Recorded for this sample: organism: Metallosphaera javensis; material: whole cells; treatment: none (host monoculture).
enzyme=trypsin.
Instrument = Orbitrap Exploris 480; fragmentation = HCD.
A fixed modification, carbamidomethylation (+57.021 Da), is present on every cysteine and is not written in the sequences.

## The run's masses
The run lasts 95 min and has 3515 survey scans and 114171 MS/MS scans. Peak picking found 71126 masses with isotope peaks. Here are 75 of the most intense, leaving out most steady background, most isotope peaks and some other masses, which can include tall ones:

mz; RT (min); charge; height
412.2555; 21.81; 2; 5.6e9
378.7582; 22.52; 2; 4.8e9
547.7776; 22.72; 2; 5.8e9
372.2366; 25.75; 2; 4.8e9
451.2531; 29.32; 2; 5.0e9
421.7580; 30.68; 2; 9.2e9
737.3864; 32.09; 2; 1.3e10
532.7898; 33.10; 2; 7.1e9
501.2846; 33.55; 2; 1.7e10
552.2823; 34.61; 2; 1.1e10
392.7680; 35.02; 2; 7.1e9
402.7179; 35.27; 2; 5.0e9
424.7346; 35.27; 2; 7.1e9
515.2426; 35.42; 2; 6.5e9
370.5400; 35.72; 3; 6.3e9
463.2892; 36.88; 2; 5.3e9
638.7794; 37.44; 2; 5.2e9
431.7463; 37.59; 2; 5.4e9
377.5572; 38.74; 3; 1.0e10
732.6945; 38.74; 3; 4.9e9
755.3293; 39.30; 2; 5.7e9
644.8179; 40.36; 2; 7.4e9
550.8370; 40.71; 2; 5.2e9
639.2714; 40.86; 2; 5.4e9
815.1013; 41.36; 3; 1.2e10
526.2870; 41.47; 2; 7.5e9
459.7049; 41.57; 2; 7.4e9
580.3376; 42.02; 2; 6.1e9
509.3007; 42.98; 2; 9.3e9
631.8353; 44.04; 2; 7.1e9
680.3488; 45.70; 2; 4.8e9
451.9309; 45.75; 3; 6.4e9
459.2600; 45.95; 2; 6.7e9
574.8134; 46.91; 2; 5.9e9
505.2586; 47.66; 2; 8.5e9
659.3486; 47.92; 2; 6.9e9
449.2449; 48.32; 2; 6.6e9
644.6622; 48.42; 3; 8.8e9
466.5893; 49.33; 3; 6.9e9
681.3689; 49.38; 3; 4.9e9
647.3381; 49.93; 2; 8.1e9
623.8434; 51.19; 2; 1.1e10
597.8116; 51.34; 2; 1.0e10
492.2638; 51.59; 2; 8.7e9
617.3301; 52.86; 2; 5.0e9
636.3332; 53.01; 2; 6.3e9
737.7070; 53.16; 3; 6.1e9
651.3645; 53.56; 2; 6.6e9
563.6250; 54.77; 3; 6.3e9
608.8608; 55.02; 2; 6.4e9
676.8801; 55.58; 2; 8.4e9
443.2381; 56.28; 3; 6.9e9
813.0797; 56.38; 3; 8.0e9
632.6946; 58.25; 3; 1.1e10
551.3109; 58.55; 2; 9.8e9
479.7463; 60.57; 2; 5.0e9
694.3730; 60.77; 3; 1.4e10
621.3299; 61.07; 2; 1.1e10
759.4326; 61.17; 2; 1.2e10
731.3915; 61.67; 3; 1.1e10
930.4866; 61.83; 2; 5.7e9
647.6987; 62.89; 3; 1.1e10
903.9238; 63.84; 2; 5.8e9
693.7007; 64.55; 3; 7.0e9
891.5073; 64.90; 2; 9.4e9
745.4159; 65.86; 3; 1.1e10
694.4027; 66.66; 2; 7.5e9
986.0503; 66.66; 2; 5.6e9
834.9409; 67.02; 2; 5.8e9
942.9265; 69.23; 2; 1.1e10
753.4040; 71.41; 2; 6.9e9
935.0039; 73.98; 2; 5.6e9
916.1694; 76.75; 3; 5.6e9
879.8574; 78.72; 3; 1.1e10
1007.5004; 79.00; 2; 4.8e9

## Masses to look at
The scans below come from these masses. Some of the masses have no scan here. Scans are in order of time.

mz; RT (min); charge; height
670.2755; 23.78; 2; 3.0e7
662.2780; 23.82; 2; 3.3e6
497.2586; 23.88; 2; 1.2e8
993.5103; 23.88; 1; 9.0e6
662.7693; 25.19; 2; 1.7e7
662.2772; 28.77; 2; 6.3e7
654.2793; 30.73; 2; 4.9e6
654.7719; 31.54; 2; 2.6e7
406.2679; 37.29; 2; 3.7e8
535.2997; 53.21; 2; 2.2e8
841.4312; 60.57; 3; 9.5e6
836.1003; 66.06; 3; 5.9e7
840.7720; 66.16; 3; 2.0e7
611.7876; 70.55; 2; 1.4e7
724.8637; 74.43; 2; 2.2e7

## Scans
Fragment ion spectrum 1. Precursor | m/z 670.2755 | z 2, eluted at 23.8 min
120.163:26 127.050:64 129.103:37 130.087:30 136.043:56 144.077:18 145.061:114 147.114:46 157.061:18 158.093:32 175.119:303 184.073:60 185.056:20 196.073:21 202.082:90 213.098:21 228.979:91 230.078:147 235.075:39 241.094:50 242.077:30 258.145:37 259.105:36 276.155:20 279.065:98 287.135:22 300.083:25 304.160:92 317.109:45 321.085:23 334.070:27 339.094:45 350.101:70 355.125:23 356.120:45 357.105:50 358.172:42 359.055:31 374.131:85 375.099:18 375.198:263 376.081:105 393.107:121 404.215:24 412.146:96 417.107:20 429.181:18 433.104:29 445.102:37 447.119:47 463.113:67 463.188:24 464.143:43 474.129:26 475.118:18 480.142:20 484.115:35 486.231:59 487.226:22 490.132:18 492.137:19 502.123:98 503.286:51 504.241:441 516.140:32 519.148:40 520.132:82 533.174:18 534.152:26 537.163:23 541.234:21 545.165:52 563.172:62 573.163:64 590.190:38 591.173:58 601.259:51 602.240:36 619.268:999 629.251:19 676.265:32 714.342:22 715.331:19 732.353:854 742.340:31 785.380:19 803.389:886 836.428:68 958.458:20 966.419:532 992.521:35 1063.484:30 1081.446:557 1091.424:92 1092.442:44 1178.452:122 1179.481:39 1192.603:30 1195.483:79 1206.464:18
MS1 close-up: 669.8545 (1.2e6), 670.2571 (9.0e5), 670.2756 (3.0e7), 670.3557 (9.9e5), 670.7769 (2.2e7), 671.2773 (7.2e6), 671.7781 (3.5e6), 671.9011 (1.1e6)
Match: GSNDM[Dioxidation]ALDEAER - 90%
Fragment assignments:
619.268 → y(5)
803.389 → y(7)
732.353 → y(6)
1081.446 → y(9)
966.419 → y(8)
504.241 → y(4)
175.119 → y(1)
375.198 → y(3)
230.078 → int ND
1178.452 → y(10)-NH3
393.107 → int NDM[Dioxidation]
145.061 → b(2)
279.065 → int DM[Dioxidation]
304.160 → y(2)
202.082 → int SN
374.131 → b(4)
520.132 → b(5)-NH3
1195.483 → y(10)
350.101 → int DM[Dioxidation]A
127.050 → b(2)-H2O
184.073 → int SN-H2O
486.231 → y(4)-H2O
591.173 → b(6)-NH3
601.259 → y(5)-H2O
357.105 → b(4)-NH3
241.094 → b(3)-H2O
317.109 → int SND
356.120 → b(4)-H2O
464.143 → int NDM[Dioxidation]A
358.172 → y(3)-NH3
519.148 → b(5)-H2O
235.075 → int M[Dioxidation]A
590.190 → b(6)-H2O
259.105 → b(3)
602.240 → y(5)-NH3
158.093 → y(1)-NH3
242.077 → b(3)-NH3
463.188 → int DM[Dioxidation]AL
537.163 → b(5)
287.135 → y(2)-NH3
714.342 → y(6)-H2O
480.142 → int SNDM[Dioxidation]
785.380 → y(7)-H2O
715.331 → y(6)-NH3

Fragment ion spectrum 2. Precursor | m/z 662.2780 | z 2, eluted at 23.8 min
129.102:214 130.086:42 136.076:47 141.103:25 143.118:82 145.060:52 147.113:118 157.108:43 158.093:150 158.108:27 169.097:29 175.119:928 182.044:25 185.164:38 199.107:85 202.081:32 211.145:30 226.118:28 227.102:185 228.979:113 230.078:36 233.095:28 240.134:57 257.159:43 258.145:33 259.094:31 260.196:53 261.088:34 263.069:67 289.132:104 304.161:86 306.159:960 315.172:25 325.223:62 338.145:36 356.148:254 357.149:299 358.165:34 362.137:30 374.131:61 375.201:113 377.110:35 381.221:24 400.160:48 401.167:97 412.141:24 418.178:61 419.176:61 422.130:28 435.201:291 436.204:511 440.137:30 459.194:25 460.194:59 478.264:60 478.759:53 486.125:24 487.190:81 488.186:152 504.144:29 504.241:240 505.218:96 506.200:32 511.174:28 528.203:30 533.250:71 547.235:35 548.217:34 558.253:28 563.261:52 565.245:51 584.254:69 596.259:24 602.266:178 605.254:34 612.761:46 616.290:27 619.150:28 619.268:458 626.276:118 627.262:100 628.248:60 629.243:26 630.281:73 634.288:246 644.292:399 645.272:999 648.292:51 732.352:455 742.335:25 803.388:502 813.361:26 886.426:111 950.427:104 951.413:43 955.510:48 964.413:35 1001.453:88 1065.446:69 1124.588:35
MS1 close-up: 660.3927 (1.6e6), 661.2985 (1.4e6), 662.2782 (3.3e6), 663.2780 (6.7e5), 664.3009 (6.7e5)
Against scan 1, the neutral mass is about 15.99 Da lighter. Recurring here: that scan's b(4), y(1), y(2), y(3), y(4), y(5), y(6) and y(7). Shifted by that mass: that scan's y(8) to 950.427, y(9) to 1065.446.
Match: GSNDM[Oxidation]ALDEAER - 99%
Fragment assignments:
175.119 → y(1)
803.388 → y(7)
619.268 → y(5)
732.352 → y(6)
504.241 → y(4)
158.093 → y(1)-NH3
375.201 → y(3)
886.426 → y(8)-CH4SO
950.427 → y(8)
1001.453 → y(9)-CH4SO
304.161 → y(2)
630.281 → precursor-CH4SO++
1065.446 → y(9)
374.131 → b(4)
145.060 → b(2)
157.108 → y(1)-H2O
377.110 → int NDM[Oxidation]
528.203 → b(6)-CH4SO
504.144 → b(5)-NH3

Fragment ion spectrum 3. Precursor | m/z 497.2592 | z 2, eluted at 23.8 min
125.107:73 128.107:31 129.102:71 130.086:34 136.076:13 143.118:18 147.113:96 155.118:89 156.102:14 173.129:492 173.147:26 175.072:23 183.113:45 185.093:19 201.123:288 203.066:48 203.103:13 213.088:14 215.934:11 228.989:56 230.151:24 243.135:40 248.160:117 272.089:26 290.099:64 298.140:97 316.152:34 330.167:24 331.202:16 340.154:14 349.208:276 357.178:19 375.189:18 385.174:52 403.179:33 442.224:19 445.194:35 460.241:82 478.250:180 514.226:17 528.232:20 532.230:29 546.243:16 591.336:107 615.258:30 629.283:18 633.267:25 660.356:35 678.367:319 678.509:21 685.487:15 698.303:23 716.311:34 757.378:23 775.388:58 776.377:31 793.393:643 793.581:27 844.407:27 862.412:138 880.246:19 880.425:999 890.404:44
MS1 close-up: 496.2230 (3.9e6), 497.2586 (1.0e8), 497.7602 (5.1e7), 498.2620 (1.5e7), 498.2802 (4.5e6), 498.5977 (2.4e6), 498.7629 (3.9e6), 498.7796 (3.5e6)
Match: LSDSLETTK - 99%
Fragment assignments:
880.425 → y(8)
793.393 → y(7)
173.129 → a(2)
678.367 → y(6)
201.123 → b(2)
349.208 → y(3)
478.250 → y(4)
862.412 → y(8)-H2O
248.160 → y(2)
591.336 → y(5)
298.140 → b(3)-H2O
147.113 → y(1)
460.241 → y(4)-H2O
129.102 → y(1)-H2O
290.099 → int SDS
775.388 → y(7)-H2O
385.174 → b(4)-H2O
203.066 → int SD
183.113 → b(2)-H2O
243.135 → int LE
660.356 → y(6)-H2O
445.194 → int DSLE
130.086 → y(1)-NH3
316.152 → b(3)
403.179 → b(4)
272.089 → int SDS-H2O
230.151 → y(2)-H2O
330.167 → int SLE
175.072 → int SD-CO
185.093 → int TT-H2O
375.189 → a(4)
203.103 → int TT

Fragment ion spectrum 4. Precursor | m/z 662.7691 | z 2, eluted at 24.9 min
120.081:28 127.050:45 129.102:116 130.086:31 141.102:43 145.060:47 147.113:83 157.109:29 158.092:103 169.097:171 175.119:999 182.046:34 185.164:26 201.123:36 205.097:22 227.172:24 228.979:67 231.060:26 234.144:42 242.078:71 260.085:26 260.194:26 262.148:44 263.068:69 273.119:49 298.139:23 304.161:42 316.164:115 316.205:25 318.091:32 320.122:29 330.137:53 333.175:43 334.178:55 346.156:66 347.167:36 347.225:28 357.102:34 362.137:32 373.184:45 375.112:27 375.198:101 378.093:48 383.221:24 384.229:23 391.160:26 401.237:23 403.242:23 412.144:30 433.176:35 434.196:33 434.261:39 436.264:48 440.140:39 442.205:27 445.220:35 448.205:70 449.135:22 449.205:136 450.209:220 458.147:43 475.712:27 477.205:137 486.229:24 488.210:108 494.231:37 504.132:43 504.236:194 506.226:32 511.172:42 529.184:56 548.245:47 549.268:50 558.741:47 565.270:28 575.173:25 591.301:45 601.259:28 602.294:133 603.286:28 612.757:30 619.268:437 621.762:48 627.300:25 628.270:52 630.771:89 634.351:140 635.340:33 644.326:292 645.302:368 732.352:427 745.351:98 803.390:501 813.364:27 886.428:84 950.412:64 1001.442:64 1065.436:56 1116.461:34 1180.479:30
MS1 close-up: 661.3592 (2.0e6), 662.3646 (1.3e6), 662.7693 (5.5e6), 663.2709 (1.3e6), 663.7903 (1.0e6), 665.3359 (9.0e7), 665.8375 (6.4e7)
Against scan 2, this peptide measures about 0.98 Da heavier. Shared peaks include that scan's y(2), y(3), y(4), y(5), y(6), y(7), y(8) and y(9). Shifted by that mass: scan 2's b(4) to 375.112.
Match: GSN[Deamidated]DM[Oxidation]ALDEAER - 99%
Fragment assignments:
175.119 → y(1)
803.390 → y(7)
619.268 → y(5)
732.352 → y(6)
504.236 → y(4)
158.092 → y(1)-NH3
375.198 → y(3)
630.771 → precursor-CH4SO++
886.428 → y(8)-CH4SO
242.078 → b(3)-H2O
263.068 → int DM[Oxidation]
950.412 → y(8)
529.184 → b(6)-CH4SO
1065.436 → y(9)
378.093 → int N[Deamidated]DM[Oxidation]
145.060 → b(2)
127.050 → b(2)-H2O
504.132 → b(5)-H2O
458.147 → b(5)-CH4SO
304.161 → y(2)
357.102 → b(4)-H2O
318.091 → int SN[Deamidated]D
1180.479 → y(10)
157.109 → y(1)-H2O
601.259 → y(5)-H2O
475.712 → y(8)++
375.112 → b(4)
260.085 → b(3)
231.060 → int N[Deamidated]D
575.173 → b(6)-H2O
486.229 → y(4)-H2O
449.135 → int N[Deamidated]DM[Oxidation]A

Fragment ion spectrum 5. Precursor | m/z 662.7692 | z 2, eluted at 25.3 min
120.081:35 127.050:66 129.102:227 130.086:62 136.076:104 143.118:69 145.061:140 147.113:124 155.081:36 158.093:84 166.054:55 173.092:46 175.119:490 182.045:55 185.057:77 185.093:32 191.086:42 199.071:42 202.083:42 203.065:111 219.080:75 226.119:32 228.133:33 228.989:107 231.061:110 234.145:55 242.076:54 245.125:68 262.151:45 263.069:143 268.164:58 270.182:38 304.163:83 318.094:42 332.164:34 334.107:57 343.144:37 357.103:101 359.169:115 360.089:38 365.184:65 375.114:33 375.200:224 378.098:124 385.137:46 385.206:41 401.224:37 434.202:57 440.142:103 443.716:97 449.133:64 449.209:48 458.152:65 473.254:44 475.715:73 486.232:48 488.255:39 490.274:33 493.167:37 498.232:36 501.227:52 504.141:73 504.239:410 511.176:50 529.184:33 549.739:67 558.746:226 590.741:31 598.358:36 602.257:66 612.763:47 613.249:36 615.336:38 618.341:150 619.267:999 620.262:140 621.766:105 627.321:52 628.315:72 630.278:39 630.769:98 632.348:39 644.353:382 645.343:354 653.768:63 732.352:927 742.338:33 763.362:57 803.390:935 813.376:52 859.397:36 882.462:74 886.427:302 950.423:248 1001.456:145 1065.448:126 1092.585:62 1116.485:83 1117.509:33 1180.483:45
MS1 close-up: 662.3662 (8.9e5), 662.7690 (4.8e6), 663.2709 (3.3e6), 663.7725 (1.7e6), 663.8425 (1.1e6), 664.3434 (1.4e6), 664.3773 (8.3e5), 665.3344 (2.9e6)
The same precursor as scan 4 and at about the same time. Recurring here: that scan's y(4), y(5), y(6), y(7), y(8), y(8)++, y(9) and y(10).
Match: GSN[Deamidated]DM[Oxidation]ALDEAER - 99%
Fragment assignments:
619.267 → y(5)
803.390 → y(7)
732.352 → y(6)
175.119 → y(1)
504.239 → y(4)
886.427 → y(8)-CH4SO
950.423 → y(8)
558.746 → y(10)-CH4SO++
375.200 → y(3)
1001.456 → y(9)-CH4SO
263.069 → int DM[Oxidation]
145.061 → b(2)
1065.448 → y(9)
378.098 → int N[Deamidated]DM[Oxidation]
203.065 → int SN[Deamidated]
231.061 → int N[Deamidated]D
357.103 → b(4)-H2O
630.769 → precursor-CH4SO++
443.716 → y(8)-CH4SO++
158.093 → y(1)-NH3
304.163 → y(2)
1116.485 → y(10)-CH4SO
185.057 → int SN[Deamidated]-H2O
219.080 → int M[Oxidation]A
504.141 → b(5)-H2O
475.715 → y(8)++
127.050 → b(2)-H2O
458.152 → b(5)-CH4SO
449.133 → int N[Deamidated]DM[Oxidation]A
653.768 → precursor-H2O++
334.107 → int DM[Oxidation]A
242.076 → b(3)-H2O
486.232 → y(4)-H2O
1180.483 → y(10)
318.094 → int SN[Deamidated]D
191.086 → int M[Oxidation]A-CO
332.164 → int M[Oxidation]AL
375.114 → b(4)
590.741 → y(10)++

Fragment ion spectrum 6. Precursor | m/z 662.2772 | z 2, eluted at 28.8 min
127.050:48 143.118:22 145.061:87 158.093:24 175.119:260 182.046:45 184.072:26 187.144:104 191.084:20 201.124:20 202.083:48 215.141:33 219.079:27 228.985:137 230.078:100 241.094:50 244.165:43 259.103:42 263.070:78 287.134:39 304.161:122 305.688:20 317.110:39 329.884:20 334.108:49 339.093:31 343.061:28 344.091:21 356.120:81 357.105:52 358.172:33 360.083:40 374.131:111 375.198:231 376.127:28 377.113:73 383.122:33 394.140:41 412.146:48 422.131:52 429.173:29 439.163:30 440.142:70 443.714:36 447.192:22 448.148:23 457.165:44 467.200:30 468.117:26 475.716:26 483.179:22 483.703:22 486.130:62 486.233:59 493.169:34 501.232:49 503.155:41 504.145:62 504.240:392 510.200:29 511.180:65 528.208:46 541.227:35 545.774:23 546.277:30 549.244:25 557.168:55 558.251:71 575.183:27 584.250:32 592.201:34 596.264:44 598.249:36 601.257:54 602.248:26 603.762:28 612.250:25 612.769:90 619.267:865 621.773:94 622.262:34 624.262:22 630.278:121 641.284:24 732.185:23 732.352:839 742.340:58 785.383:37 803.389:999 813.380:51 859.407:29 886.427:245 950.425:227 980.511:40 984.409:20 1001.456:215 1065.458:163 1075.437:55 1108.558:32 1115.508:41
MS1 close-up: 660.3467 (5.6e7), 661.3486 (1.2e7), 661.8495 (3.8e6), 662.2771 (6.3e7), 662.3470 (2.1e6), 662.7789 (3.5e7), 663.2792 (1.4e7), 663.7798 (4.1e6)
Same precursor as scan 2, but 5 min later. The peaks in common include that scan's y(2), y(3), y(4), y(5), y(6), y(7), y(8) and y(9).
Match: GSNDM[Oxidation]ALDEAER - 99%
Fragment assignments:
803.389 → y(7)
619.267 → y(5)
732.352 → y(6)
504.240 → y(4)
175.119 → y(1)
886.427 → y(8)-CH4SO
375.198 → y(3)
950.425 → y(8)
1001.456 → y(9)-CH4SO
1065.458 → y(9)
304.161 → y(2)
630.278 → precursor-CH4SO++
374.131 → b(4)
230.078 → int ND
145.061 → b(2)
356.120 → b(4)-H2O
263.070 → int DM[Oxidation]
377.113 → int NDM[Oxidation]
486.233 → y(4)-H2O
601.257 → y(5)-H2O
357.105 → b(4)-NH3
241.094 → b(3)-H2O
334.108 → int DM[Oxidation]A
202.083 → int SN
127.050 → b(2)-H2O
528.208 → b(6)-CH4SO
457.165 → b(5)-CH4SO
259.103 → b(3)
503.155 → b(5)-H2O
287.134 → y(2)-NH3
317.110 → int SND
785.383 → y(7)-H2O
443.714 → y(8)-CH4SO++
592.201 → b(6)
358.172 → y(3)-NH3
467.200 → y(8)-NH3++
219.079 → int M[Oxidation]A
475.716 → y(8)++
184.072 → int SN-H2O
641.284 → b(7)-CH4SO
158.093 → y(1)-NH3
448.148 → int NDM[Oxidation]A
447.192 → int DM[Oxidation]AL
191.084 → int M[Oxidation]A-CO

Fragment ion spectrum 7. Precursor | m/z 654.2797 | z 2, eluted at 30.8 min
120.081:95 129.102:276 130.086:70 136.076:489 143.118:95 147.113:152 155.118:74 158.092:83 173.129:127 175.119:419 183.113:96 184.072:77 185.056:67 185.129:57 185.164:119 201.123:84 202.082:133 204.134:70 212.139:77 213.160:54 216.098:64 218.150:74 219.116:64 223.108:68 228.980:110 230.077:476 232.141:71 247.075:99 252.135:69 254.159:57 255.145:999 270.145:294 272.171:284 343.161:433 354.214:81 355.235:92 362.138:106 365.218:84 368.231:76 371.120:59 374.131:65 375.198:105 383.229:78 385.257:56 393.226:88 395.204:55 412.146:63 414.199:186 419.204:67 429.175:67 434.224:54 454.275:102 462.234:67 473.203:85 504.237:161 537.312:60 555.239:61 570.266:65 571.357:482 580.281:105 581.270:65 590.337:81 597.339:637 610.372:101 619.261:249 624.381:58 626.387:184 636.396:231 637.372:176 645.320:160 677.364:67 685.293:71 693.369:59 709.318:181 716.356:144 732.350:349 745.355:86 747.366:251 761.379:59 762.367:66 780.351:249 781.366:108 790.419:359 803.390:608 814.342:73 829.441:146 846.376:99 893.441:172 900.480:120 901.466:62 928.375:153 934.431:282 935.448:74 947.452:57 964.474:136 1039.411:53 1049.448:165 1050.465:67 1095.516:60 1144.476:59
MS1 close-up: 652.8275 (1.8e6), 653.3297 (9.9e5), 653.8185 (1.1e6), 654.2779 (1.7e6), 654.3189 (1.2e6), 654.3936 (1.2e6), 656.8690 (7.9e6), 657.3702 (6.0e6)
Against scan 6, this peptide measures about 15.99 Da lighter. Shared peaks include scan 6's b(4), y(1), y(3), y(4), y(5), y(6) and y(7). Shifted by that mass: scan 6's y(8) to 934.431, y(9) to 1049.448.
Match: GSNDMALDEAER - 99%
Fragment assignments:
803.390 → y(7)
175.119 → y(1)
732.350 → y(6)
934.431 → y(8)
619.261 → y(5)
1049.448 → y(9)
504.237 → y(4)
375.198 → y(3)
158.092 → y(1)-NH3
374.131 → b(4)

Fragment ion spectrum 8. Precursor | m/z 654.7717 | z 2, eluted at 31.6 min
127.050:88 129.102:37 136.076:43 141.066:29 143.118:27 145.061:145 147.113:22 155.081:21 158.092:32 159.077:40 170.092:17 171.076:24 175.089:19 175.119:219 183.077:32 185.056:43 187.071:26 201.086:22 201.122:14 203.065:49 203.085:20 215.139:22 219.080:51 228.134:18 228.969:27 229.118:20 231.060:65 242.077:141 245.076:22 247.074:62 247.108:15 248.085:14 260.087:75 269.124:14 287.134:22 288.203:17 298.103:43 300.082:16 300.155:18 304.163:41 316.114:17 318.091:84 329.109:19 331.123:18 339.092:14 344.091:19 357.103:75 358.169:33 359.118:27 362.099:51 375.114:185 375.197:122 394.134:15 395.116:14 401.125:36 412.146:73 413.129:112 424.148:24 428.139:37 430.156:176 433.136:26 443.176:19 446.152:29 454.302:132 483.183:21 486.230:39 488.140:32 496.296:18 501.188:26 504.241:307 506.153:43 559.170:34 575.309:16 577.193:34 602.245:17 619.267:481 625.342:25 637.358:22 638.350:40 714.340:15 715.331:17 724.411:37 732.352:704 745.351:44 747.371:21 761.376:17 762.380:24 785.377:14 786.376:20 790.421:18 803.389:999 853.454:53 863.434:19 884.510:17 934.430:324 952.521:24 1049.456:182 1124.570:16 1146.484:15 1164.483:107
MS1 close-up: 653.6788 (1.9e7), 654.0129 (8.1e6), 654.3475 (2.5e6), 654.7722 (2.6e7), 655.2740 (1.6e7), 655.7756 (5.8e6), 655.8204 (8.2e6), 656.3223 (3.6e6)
Compared with scan 7, the neutral mass is about 0.98 Da heavier. Recurring here: that scan's y(1), y(3), y(4), y(5), y(6), y(7), y(8) and y(9). Shifted by that mass: scan 7's b(4) to 375.114.
Match: GSN[Deamidated]DMALDEAER - 99%
Fragment assignments:
803.389 → y(7)
732.352 → y(6)
619.267 → y(5)
934.430 → y(8)
504.241 → y(4)
175.119 → y(1)
375.114 → b(4)
1049.456 → y(9)
145.061 → b(2)
242.077 → b(3)-H2O
375.197 → y(3)
1164.483 → y(10)
127.050 → b(2)-H2O
318.091 → int SN[Deamidated]D
357.103 → b(4)-H2O
260.087 → b(3)
231.060 → int N[Deamidated]D
247.074 → int DM
219.080 → int DM-CO
362.099 → int N[Deamidated]DM
203.065 → int SN[Deamidated]
185.056 → int SN[Deamidated]-H2O
298.103 → int DEA-H2O
506.153 → b(5)
304.163 → y(2)
486.230 → y(4)-H2O
577.193 → b(6)
358.169 → y(3)-NH3
158.092 → y(1)-NH3
183.077 → int EA-H2O
488.140 → b(5)-H2O
433.136 → int N[Deamidated]DMA
201.086 → int EA
287.134 → y(2)-NH3
245.076 → int DE
229.118 → int LD
203.085 → int MA
175.089 → int MA-CO
300.155 → int ALD
316.114 → int DEA
602.245 → y(5)-NH3
715.331 → y(6)-NH3
300.082 → int SN[Deamidated]D-H2O
714.340 → y(6)-H2O
785.377 → y(7)-H2O
201.122 → int LD-CO

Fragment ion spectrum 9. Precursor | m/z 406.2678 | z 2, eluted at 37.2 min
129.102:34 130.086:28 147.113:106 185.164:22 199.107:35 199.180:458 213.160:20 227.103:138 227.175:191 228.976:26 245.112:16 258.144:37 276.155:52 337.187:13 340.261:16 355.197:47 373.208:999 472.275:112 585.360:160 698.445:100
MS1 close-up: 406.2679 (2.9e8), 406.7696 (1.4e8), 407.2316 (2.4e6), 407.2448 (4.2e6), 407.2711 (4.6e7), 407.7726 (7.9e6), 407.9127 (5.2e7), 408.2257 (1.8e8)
Match: ILLVPEK - 95%
Fragment assignments:
373.208 → y(3)
199.180 → a(2)
227.175 → b(2)
585.360 → y(5)
227.103 → int PE
472.275 → y(4)
147.113 → y(1)
698.445 → y(6)
276.155 → y(2)
355.197 → y(3)-H2O
258.144 → y(2)-H2O
199.107 → int PE-CO
129.102 → y(1)-H2O
130.086 → y(1)-NH3
185.164 → int LV-CO
213.160 → int LV
340.261 → b(3)

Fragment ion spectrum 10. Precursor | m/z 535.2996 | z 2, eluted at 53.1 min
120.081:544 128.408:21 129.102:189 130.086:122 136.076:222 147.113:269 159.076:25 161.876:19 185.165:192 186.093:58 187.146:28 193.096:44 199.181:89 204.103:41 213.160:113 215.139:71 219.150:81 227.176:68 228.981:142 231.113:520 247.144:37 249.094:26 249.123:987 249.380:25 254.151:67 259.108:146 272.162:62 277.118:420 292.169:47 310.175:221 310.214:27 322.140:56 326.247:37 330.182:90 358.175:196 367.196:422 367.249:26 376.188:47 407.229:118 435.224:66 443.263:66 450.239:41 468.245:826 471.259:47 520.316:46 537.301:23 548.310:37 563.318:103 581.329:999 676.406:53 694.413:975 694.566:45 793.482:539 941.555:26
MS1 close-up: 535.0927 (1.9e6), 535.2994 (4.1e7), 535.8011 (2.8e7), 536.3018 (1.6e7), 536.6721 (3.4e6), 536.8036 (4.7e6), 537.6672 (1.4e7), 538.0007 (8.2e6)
Match: EFVILTGYK - 99%
Fragment assignments:
581.329 → y(5)
249.123 → a(2)
694.413 → y(6)
468.245 → y(4)
120.081 → immonium F
793.482 → y(7)
367.196 → y(3)
277.118 → b(2)
147.113 → y(1)
136.076 → immonium Y
310.175 → y(2)
358.175 → b(3)-H2O
185.165 → int VI-CO
129.102 → y(1)-H2O
259.108 → b(2)-H2O
130.086 → y(1)-NH3
213.160 → int VI
563.318 → y(5)-H2O
199.181 → int IL-CO
219.150 → int FV-CO
215.139 → int LT
227.176 → int IL
254.151 → int LTG-H2O
435.224 → int LTGY
272.162 → int LTG
322.140 → int TGY
676.406 → y(6)-H2O
471.259 → b(4)-H2O
376.188 → b(3)
450.239 → y(4)-H2O
247.144 → int FV
159.076 → int TG

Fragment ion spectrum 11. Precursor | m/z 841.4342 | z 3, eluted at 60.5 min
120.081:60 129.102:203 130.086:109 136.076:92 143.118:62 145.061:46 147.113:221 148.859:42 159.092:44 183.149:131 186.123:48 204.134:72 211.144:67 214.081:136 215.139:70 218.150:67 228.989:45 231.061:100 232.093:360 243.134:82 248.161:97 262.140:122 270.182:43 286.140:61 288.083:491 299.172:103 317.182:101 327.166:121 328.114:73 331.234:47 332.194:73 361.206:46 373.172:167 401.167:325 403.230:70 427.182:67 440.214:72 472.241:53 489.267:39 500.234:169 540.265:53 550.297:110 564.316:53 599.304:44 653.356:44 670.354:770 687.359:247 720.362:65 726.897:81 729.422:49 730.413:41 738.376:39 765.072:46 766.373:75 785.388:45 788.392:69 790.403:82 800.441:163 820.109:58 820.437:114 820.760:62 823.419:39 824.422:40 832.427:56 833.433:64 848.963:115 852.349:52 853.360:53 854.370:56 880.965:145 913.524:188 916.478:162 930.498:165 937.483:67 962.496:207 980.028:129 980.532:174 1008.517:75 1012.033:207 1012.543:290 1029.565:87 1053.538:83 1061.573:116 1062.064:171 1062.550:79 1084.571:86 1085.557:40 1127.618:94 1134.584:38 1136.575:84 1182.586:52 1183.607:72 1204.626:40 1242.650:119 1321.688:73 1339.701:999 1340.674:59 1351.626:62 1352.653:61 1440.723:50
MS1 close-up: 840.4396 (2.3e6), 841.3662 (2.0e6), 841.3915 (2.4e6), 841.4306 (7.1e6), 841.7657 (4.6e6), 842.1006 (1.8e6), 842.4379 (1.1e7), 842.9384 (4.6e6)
Match: DDGLVVYGKEEINKALQM[Oxidation]GAIDK - 95%
Fragment assignments:
288.083 → b(3)
401.167 → b(4)
1012.543 → y(18)++ iso1
147.113 → y(1)
1012.033 → y(18)++
962.496 → y(9)
129.102 → y(1)-H2O
980.532 → y(18)-CH4SO++ iso1
500.234 → b(5)
373.172 → a(4)
880.965 → y(16)++
980.028 → y(18)-CH4SO++
262.140 → y(2)
1061.573 → y(19)++
848.963 → y(16)-CH4SO++
130.086 → y(1)-NH3
231.061 → b(2)
136.076 → immonium Y
1029.565 → y(19)-CH4SO++
286.140 → int DGL
472.241 → a(5)
599.304 → b(6)
270.182 → int GLV
1204.626 → y(11)

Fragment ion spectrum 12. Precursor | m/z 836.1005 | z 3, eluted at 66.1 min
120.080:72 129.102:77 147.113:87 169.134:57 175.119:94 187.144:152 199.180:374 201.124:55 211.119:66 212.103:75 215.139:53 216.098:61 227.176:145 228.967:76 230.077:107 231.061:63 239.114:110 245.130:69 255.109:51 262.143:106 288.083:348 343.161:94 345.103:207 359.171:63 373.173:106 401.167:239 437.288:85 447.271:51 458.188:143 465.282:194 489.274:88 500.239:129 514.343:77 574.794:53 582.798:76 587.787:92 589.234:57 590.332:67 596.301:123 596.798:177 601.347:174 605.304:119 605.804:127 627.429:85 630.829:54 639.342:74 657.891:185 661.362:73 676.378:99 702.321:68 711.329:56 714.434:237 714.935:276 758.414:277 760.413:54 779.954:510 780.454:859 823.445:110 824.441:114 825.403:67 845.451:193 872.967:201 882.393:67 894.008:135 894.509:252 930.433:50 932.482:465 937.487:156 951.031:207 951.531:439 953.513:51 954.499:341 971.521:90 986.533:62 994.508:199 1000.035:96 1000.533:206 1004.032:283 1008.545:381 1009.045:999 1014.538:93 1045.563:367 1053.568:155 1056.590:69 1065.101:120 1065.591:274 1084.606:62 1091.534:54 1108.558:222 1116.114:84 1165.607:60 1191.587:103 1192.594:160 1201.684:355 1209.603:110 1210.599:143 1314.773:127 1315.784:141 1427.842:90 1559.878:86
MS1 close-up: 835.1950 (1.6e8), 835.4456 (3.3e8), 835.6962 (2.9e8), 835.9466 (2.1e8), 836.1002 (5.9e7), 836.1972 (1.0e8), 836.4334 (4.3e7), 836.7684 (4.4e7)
Relative to scan 11, the neutral mass is about 16.00 Da lighter. The peaks in common include that scan's b(2), b(3), b(4), b(5), y(1) and y(2). Moved by the same mass, divided by the ion's charge: scan 11's y(18)++ to 1004.032, y(19)++ to 1053.568.
Match: DDGLVVYGKEEINKALQMGAIDK - 90%
Fragment assignments:
288.083 → b(3)
954.499 → y(17)++
1004.032 → y(18)++
401.167 → b(4)
872.967 → b(16)++
1053.568 → y(19)++
500.239 → b(5)
373.173 → a(4)
262.143 → y(2)
147.113 → y(1)
129.102 → y(1)-H2O
1056.590 → y(10)-H2O
231.061 → b(2)

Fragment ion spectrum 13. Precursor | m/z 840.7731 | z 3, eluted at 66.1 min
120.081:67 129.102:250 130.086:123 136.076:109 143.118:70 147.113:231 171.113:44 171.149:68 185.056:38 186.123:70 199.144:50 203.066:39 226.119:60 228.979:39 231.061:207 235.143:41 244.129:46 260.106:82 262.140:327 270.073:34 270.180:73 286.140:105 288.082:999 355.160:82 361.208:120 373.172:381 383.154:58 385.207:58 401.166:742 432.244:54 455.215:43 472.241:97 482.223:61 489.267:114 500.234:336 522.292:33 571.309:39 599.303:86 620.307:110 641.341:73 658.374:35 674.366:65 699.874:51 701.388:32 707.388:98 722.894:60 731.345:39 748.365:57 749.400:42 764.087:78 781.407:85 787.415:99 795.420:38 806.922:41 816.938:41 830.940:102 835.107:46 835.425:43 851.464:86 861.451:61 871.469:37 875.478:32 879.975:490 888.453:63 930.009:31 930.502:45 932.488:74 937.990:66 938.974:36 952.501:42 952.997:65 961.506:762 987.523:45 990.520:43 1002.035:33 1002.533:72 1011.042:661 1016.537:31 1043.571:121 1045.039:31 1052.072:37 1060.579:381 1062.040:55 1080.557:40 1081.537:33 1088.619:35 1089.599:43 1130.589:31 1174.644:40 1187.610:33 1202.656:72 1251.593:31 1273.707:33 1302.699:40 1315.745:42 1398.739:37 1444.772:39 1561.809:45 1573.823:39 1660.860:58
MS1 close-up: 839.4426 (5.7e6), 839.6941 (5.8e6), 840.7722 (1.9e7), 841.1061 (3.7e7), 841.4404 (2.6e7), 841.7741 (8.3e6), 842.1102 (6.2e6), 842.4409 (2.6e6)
Compared with scan 12, this peptide measures about 14.02 Da heavier. Shared peaks include that scan's b(2), b(3), b(4), b(5), y(1) and y(2). Moved by the same mass, divided by the ion's charge: that scan's b(16)++ to 879.975, y(17)++ to 961.506, y(18)++ to 1011.042, y(19)++ to 1060.579.
Match: DDGLVVYGKEEINK[Methyl]ALQMGAIDK - 75%
Fragment assignments:
288.082 → b(3)
961.506 → y(17)++
401.166 → b(4)
1011.042 → y(18)++
879.975 → b(16)++
373.172 → a(4)
1060.579 → y(19)++
500.234 → b(5)
262.140 → y(2)
129.102 → y(1)-H2O
147.113 → y(1)
231.061 → b(2)
130.086 → y(1)-NH3
136.076 → immonium Y
286.140 → int DGL
787.415 → y(14)++
472.241 → a(5)
851.464 → y(15)++
599.303 → b(6)
260.106 → int QM
764.087 → y(21)+++
270.180 → int GLV
1202.656 → y(11)
1002.533 → y(18)-NH3++
143.118 → int GL-CO
186.123 → int GK
171.149 → int VV-CO
952.997 → y(17)-NH3++
482.223 → b(5)-H2O
722.894 → y(13)++
383.154 → b(4)-H2O
385.207 → int DGLV
199.144 → int VV
244.129 → y(2)-H2O
171.113 → int GL
952.501 → y(17)-H2O++
1315.745 → y(12)
1573.823 → y(14)
203.066 → a(2)
571.309 → a(6)
1444.772 → y(13)
658.374 → y(12)++
1088.619 → y(10)
270.073 → b(3)-H2O
1002.035 → y(18)-H2O++
1187.610 → b(22)++

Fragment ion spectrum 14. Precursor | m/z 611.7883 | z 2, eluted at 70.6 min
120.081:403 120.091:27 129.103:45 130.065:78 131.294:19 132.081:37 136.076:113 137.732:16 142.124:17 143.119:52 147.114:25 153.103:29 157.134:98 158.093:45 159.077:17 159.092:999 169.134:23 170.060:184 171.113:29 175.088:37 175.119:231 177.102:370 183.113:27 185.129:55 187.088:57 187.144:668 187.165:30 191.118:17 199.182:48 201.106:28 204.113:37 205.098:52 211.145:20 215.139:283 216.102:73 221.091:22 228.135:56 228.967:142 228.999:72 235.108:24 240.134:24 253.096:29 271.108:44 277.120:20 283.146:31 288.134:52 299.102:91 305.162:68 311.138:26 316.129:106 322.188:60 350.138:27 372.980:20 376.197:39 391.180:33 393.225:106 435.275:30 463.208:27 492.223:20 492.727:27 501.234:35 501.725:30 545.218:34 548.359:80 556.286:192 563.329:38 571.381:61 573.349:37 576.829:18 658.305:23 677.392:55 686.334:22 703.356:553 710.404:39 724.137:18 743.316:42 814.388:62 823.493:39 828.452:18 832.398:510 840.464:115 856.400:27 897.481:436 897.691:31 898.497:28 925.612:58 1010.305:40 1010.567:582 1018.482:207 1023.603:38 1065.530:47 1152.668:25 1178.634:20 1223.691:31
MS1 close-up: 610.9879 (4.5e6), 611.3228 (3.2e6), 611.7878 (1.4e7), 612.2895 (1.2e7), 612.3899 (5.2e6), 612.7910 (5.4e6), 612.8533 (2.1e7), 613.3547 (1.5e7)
Match: GFWEFYAFR - 99%
Fragment assignments:
159.092 → immonium W
703.356 → y(5)
832.398 → y(6)
120.081 → immonium F
177.102 → a(2)
175.119 → y(1)
1018.482 → y(7)
556.286 → y(4)
136.076 → immonium Y
316.129 → int WE
393.225 → y(3)
305.162 → y(2)-NH3
814.388 → y(6)-H2O
322.188 → y(2)
187.088 → b(2)-H2O
205.098 → b(2)
288.134 → int WE-CO
158.093 → y(1)-NH3
376.197 → y(3)-NH3
501.234 → y(7)-NH3++
391.180 → b(3)
283.146 → int FY-CO
311.138 → int FY
235.108 → int YA
686.334 → y(5)-NH3
277.120 → int EF

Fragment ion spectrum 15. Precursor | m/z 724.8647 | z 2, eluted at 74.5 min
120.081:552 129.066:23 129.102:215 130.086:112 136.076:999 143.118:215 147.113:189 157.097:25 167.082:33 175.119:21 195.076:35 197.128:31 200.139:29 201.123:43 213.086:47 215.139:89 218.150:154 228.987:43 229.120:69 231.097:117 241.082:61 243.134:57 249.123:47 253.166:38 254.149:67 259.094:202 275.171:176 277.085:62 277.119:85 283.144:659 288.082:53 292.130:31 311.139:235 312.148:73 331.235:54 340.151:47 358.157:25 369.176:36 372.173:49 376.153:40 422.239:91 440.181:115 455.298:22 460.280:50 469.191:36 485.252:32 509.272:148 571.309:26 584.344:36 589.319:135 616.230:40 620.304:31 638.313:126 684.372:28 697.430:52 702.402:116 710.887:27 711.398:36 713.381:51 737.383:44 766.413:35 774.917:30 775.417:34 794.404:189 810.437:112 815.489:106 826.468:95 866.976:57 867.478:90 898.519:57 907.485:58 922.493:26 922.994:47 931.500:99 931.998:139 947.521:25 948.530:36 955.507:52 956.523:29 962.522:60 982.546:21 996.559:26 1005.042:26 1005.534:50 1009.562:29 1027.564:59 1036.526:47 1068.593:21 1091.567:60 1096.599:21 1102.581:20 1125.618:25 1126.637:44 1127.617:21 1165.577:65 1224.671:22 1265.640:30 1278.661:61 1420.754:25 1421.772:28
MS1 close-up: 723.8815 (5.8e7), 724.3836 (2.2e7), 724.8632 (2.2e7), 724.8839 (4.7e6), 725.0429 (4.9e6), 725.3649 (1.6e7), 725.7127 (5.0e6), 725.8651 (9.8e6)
Match: EEVEM[Oxidation]LIEELAK - 99%
Fragment assignments:
129.102 → y(1)-H2O
259.094 → b(2)
147.113 → y(1)
218.150 → y(2)
589.319 → y(5)
231.097 → a(2)
702.402 → y(6)
130.086 → y(1)-NH3
815.489 → y(7)
241.082 → b(2)-H2O
962.522 → y(8)
1091.567 → y(9)
1027.564 → y(9)-CH4SO
331.235 → y(3)
460.280 → y(4)
340.151 → b(3)-H2O
1126.637 → y(10)-CH4SO
201.123 → y(2)-NH3
616.230 → b(5)-H2O
469.191 → b(4)-H2O
200.139 → y(2)-H2O
571.309 → y(5)-H2O
358.157 → b(3)

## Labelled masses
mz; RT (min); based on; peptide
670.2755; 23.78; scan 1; GSNDM[Dioxidation]ALDEAER
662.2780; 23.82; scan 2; GSNDM[Oxidation]ALDEAER
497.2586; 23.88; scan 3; LSDSLETTK
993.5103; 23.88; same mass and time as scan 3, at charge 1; LSDSLETTK
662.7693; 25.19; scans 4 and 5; GSN[Deamidated]DM[Oxidation]ALDEAER
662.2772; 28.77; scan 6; GSNDM[Oxidation]ALDEAER
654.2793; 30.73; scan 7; GSNDMALDEAER
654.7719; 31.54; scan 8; GSN[Deamidated]DMALDEAER
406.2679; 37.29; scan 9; ILLVPEK
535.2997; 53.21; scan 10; EFVILTGYK
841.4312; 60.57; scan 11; DDGLVVYGKEEINKALQM[Oxidation]GAIDK
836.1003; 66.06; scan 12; DDGLVVYGKEEINKALQMGAIDK
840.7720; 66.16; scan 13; DDGLVVYGKEEINK[Methyl]ALQMGAIDK (uncertain)
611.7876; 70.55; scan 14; GFWEFYAFR
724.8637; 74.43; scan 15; EEVEM[Oxidation]LIEELAK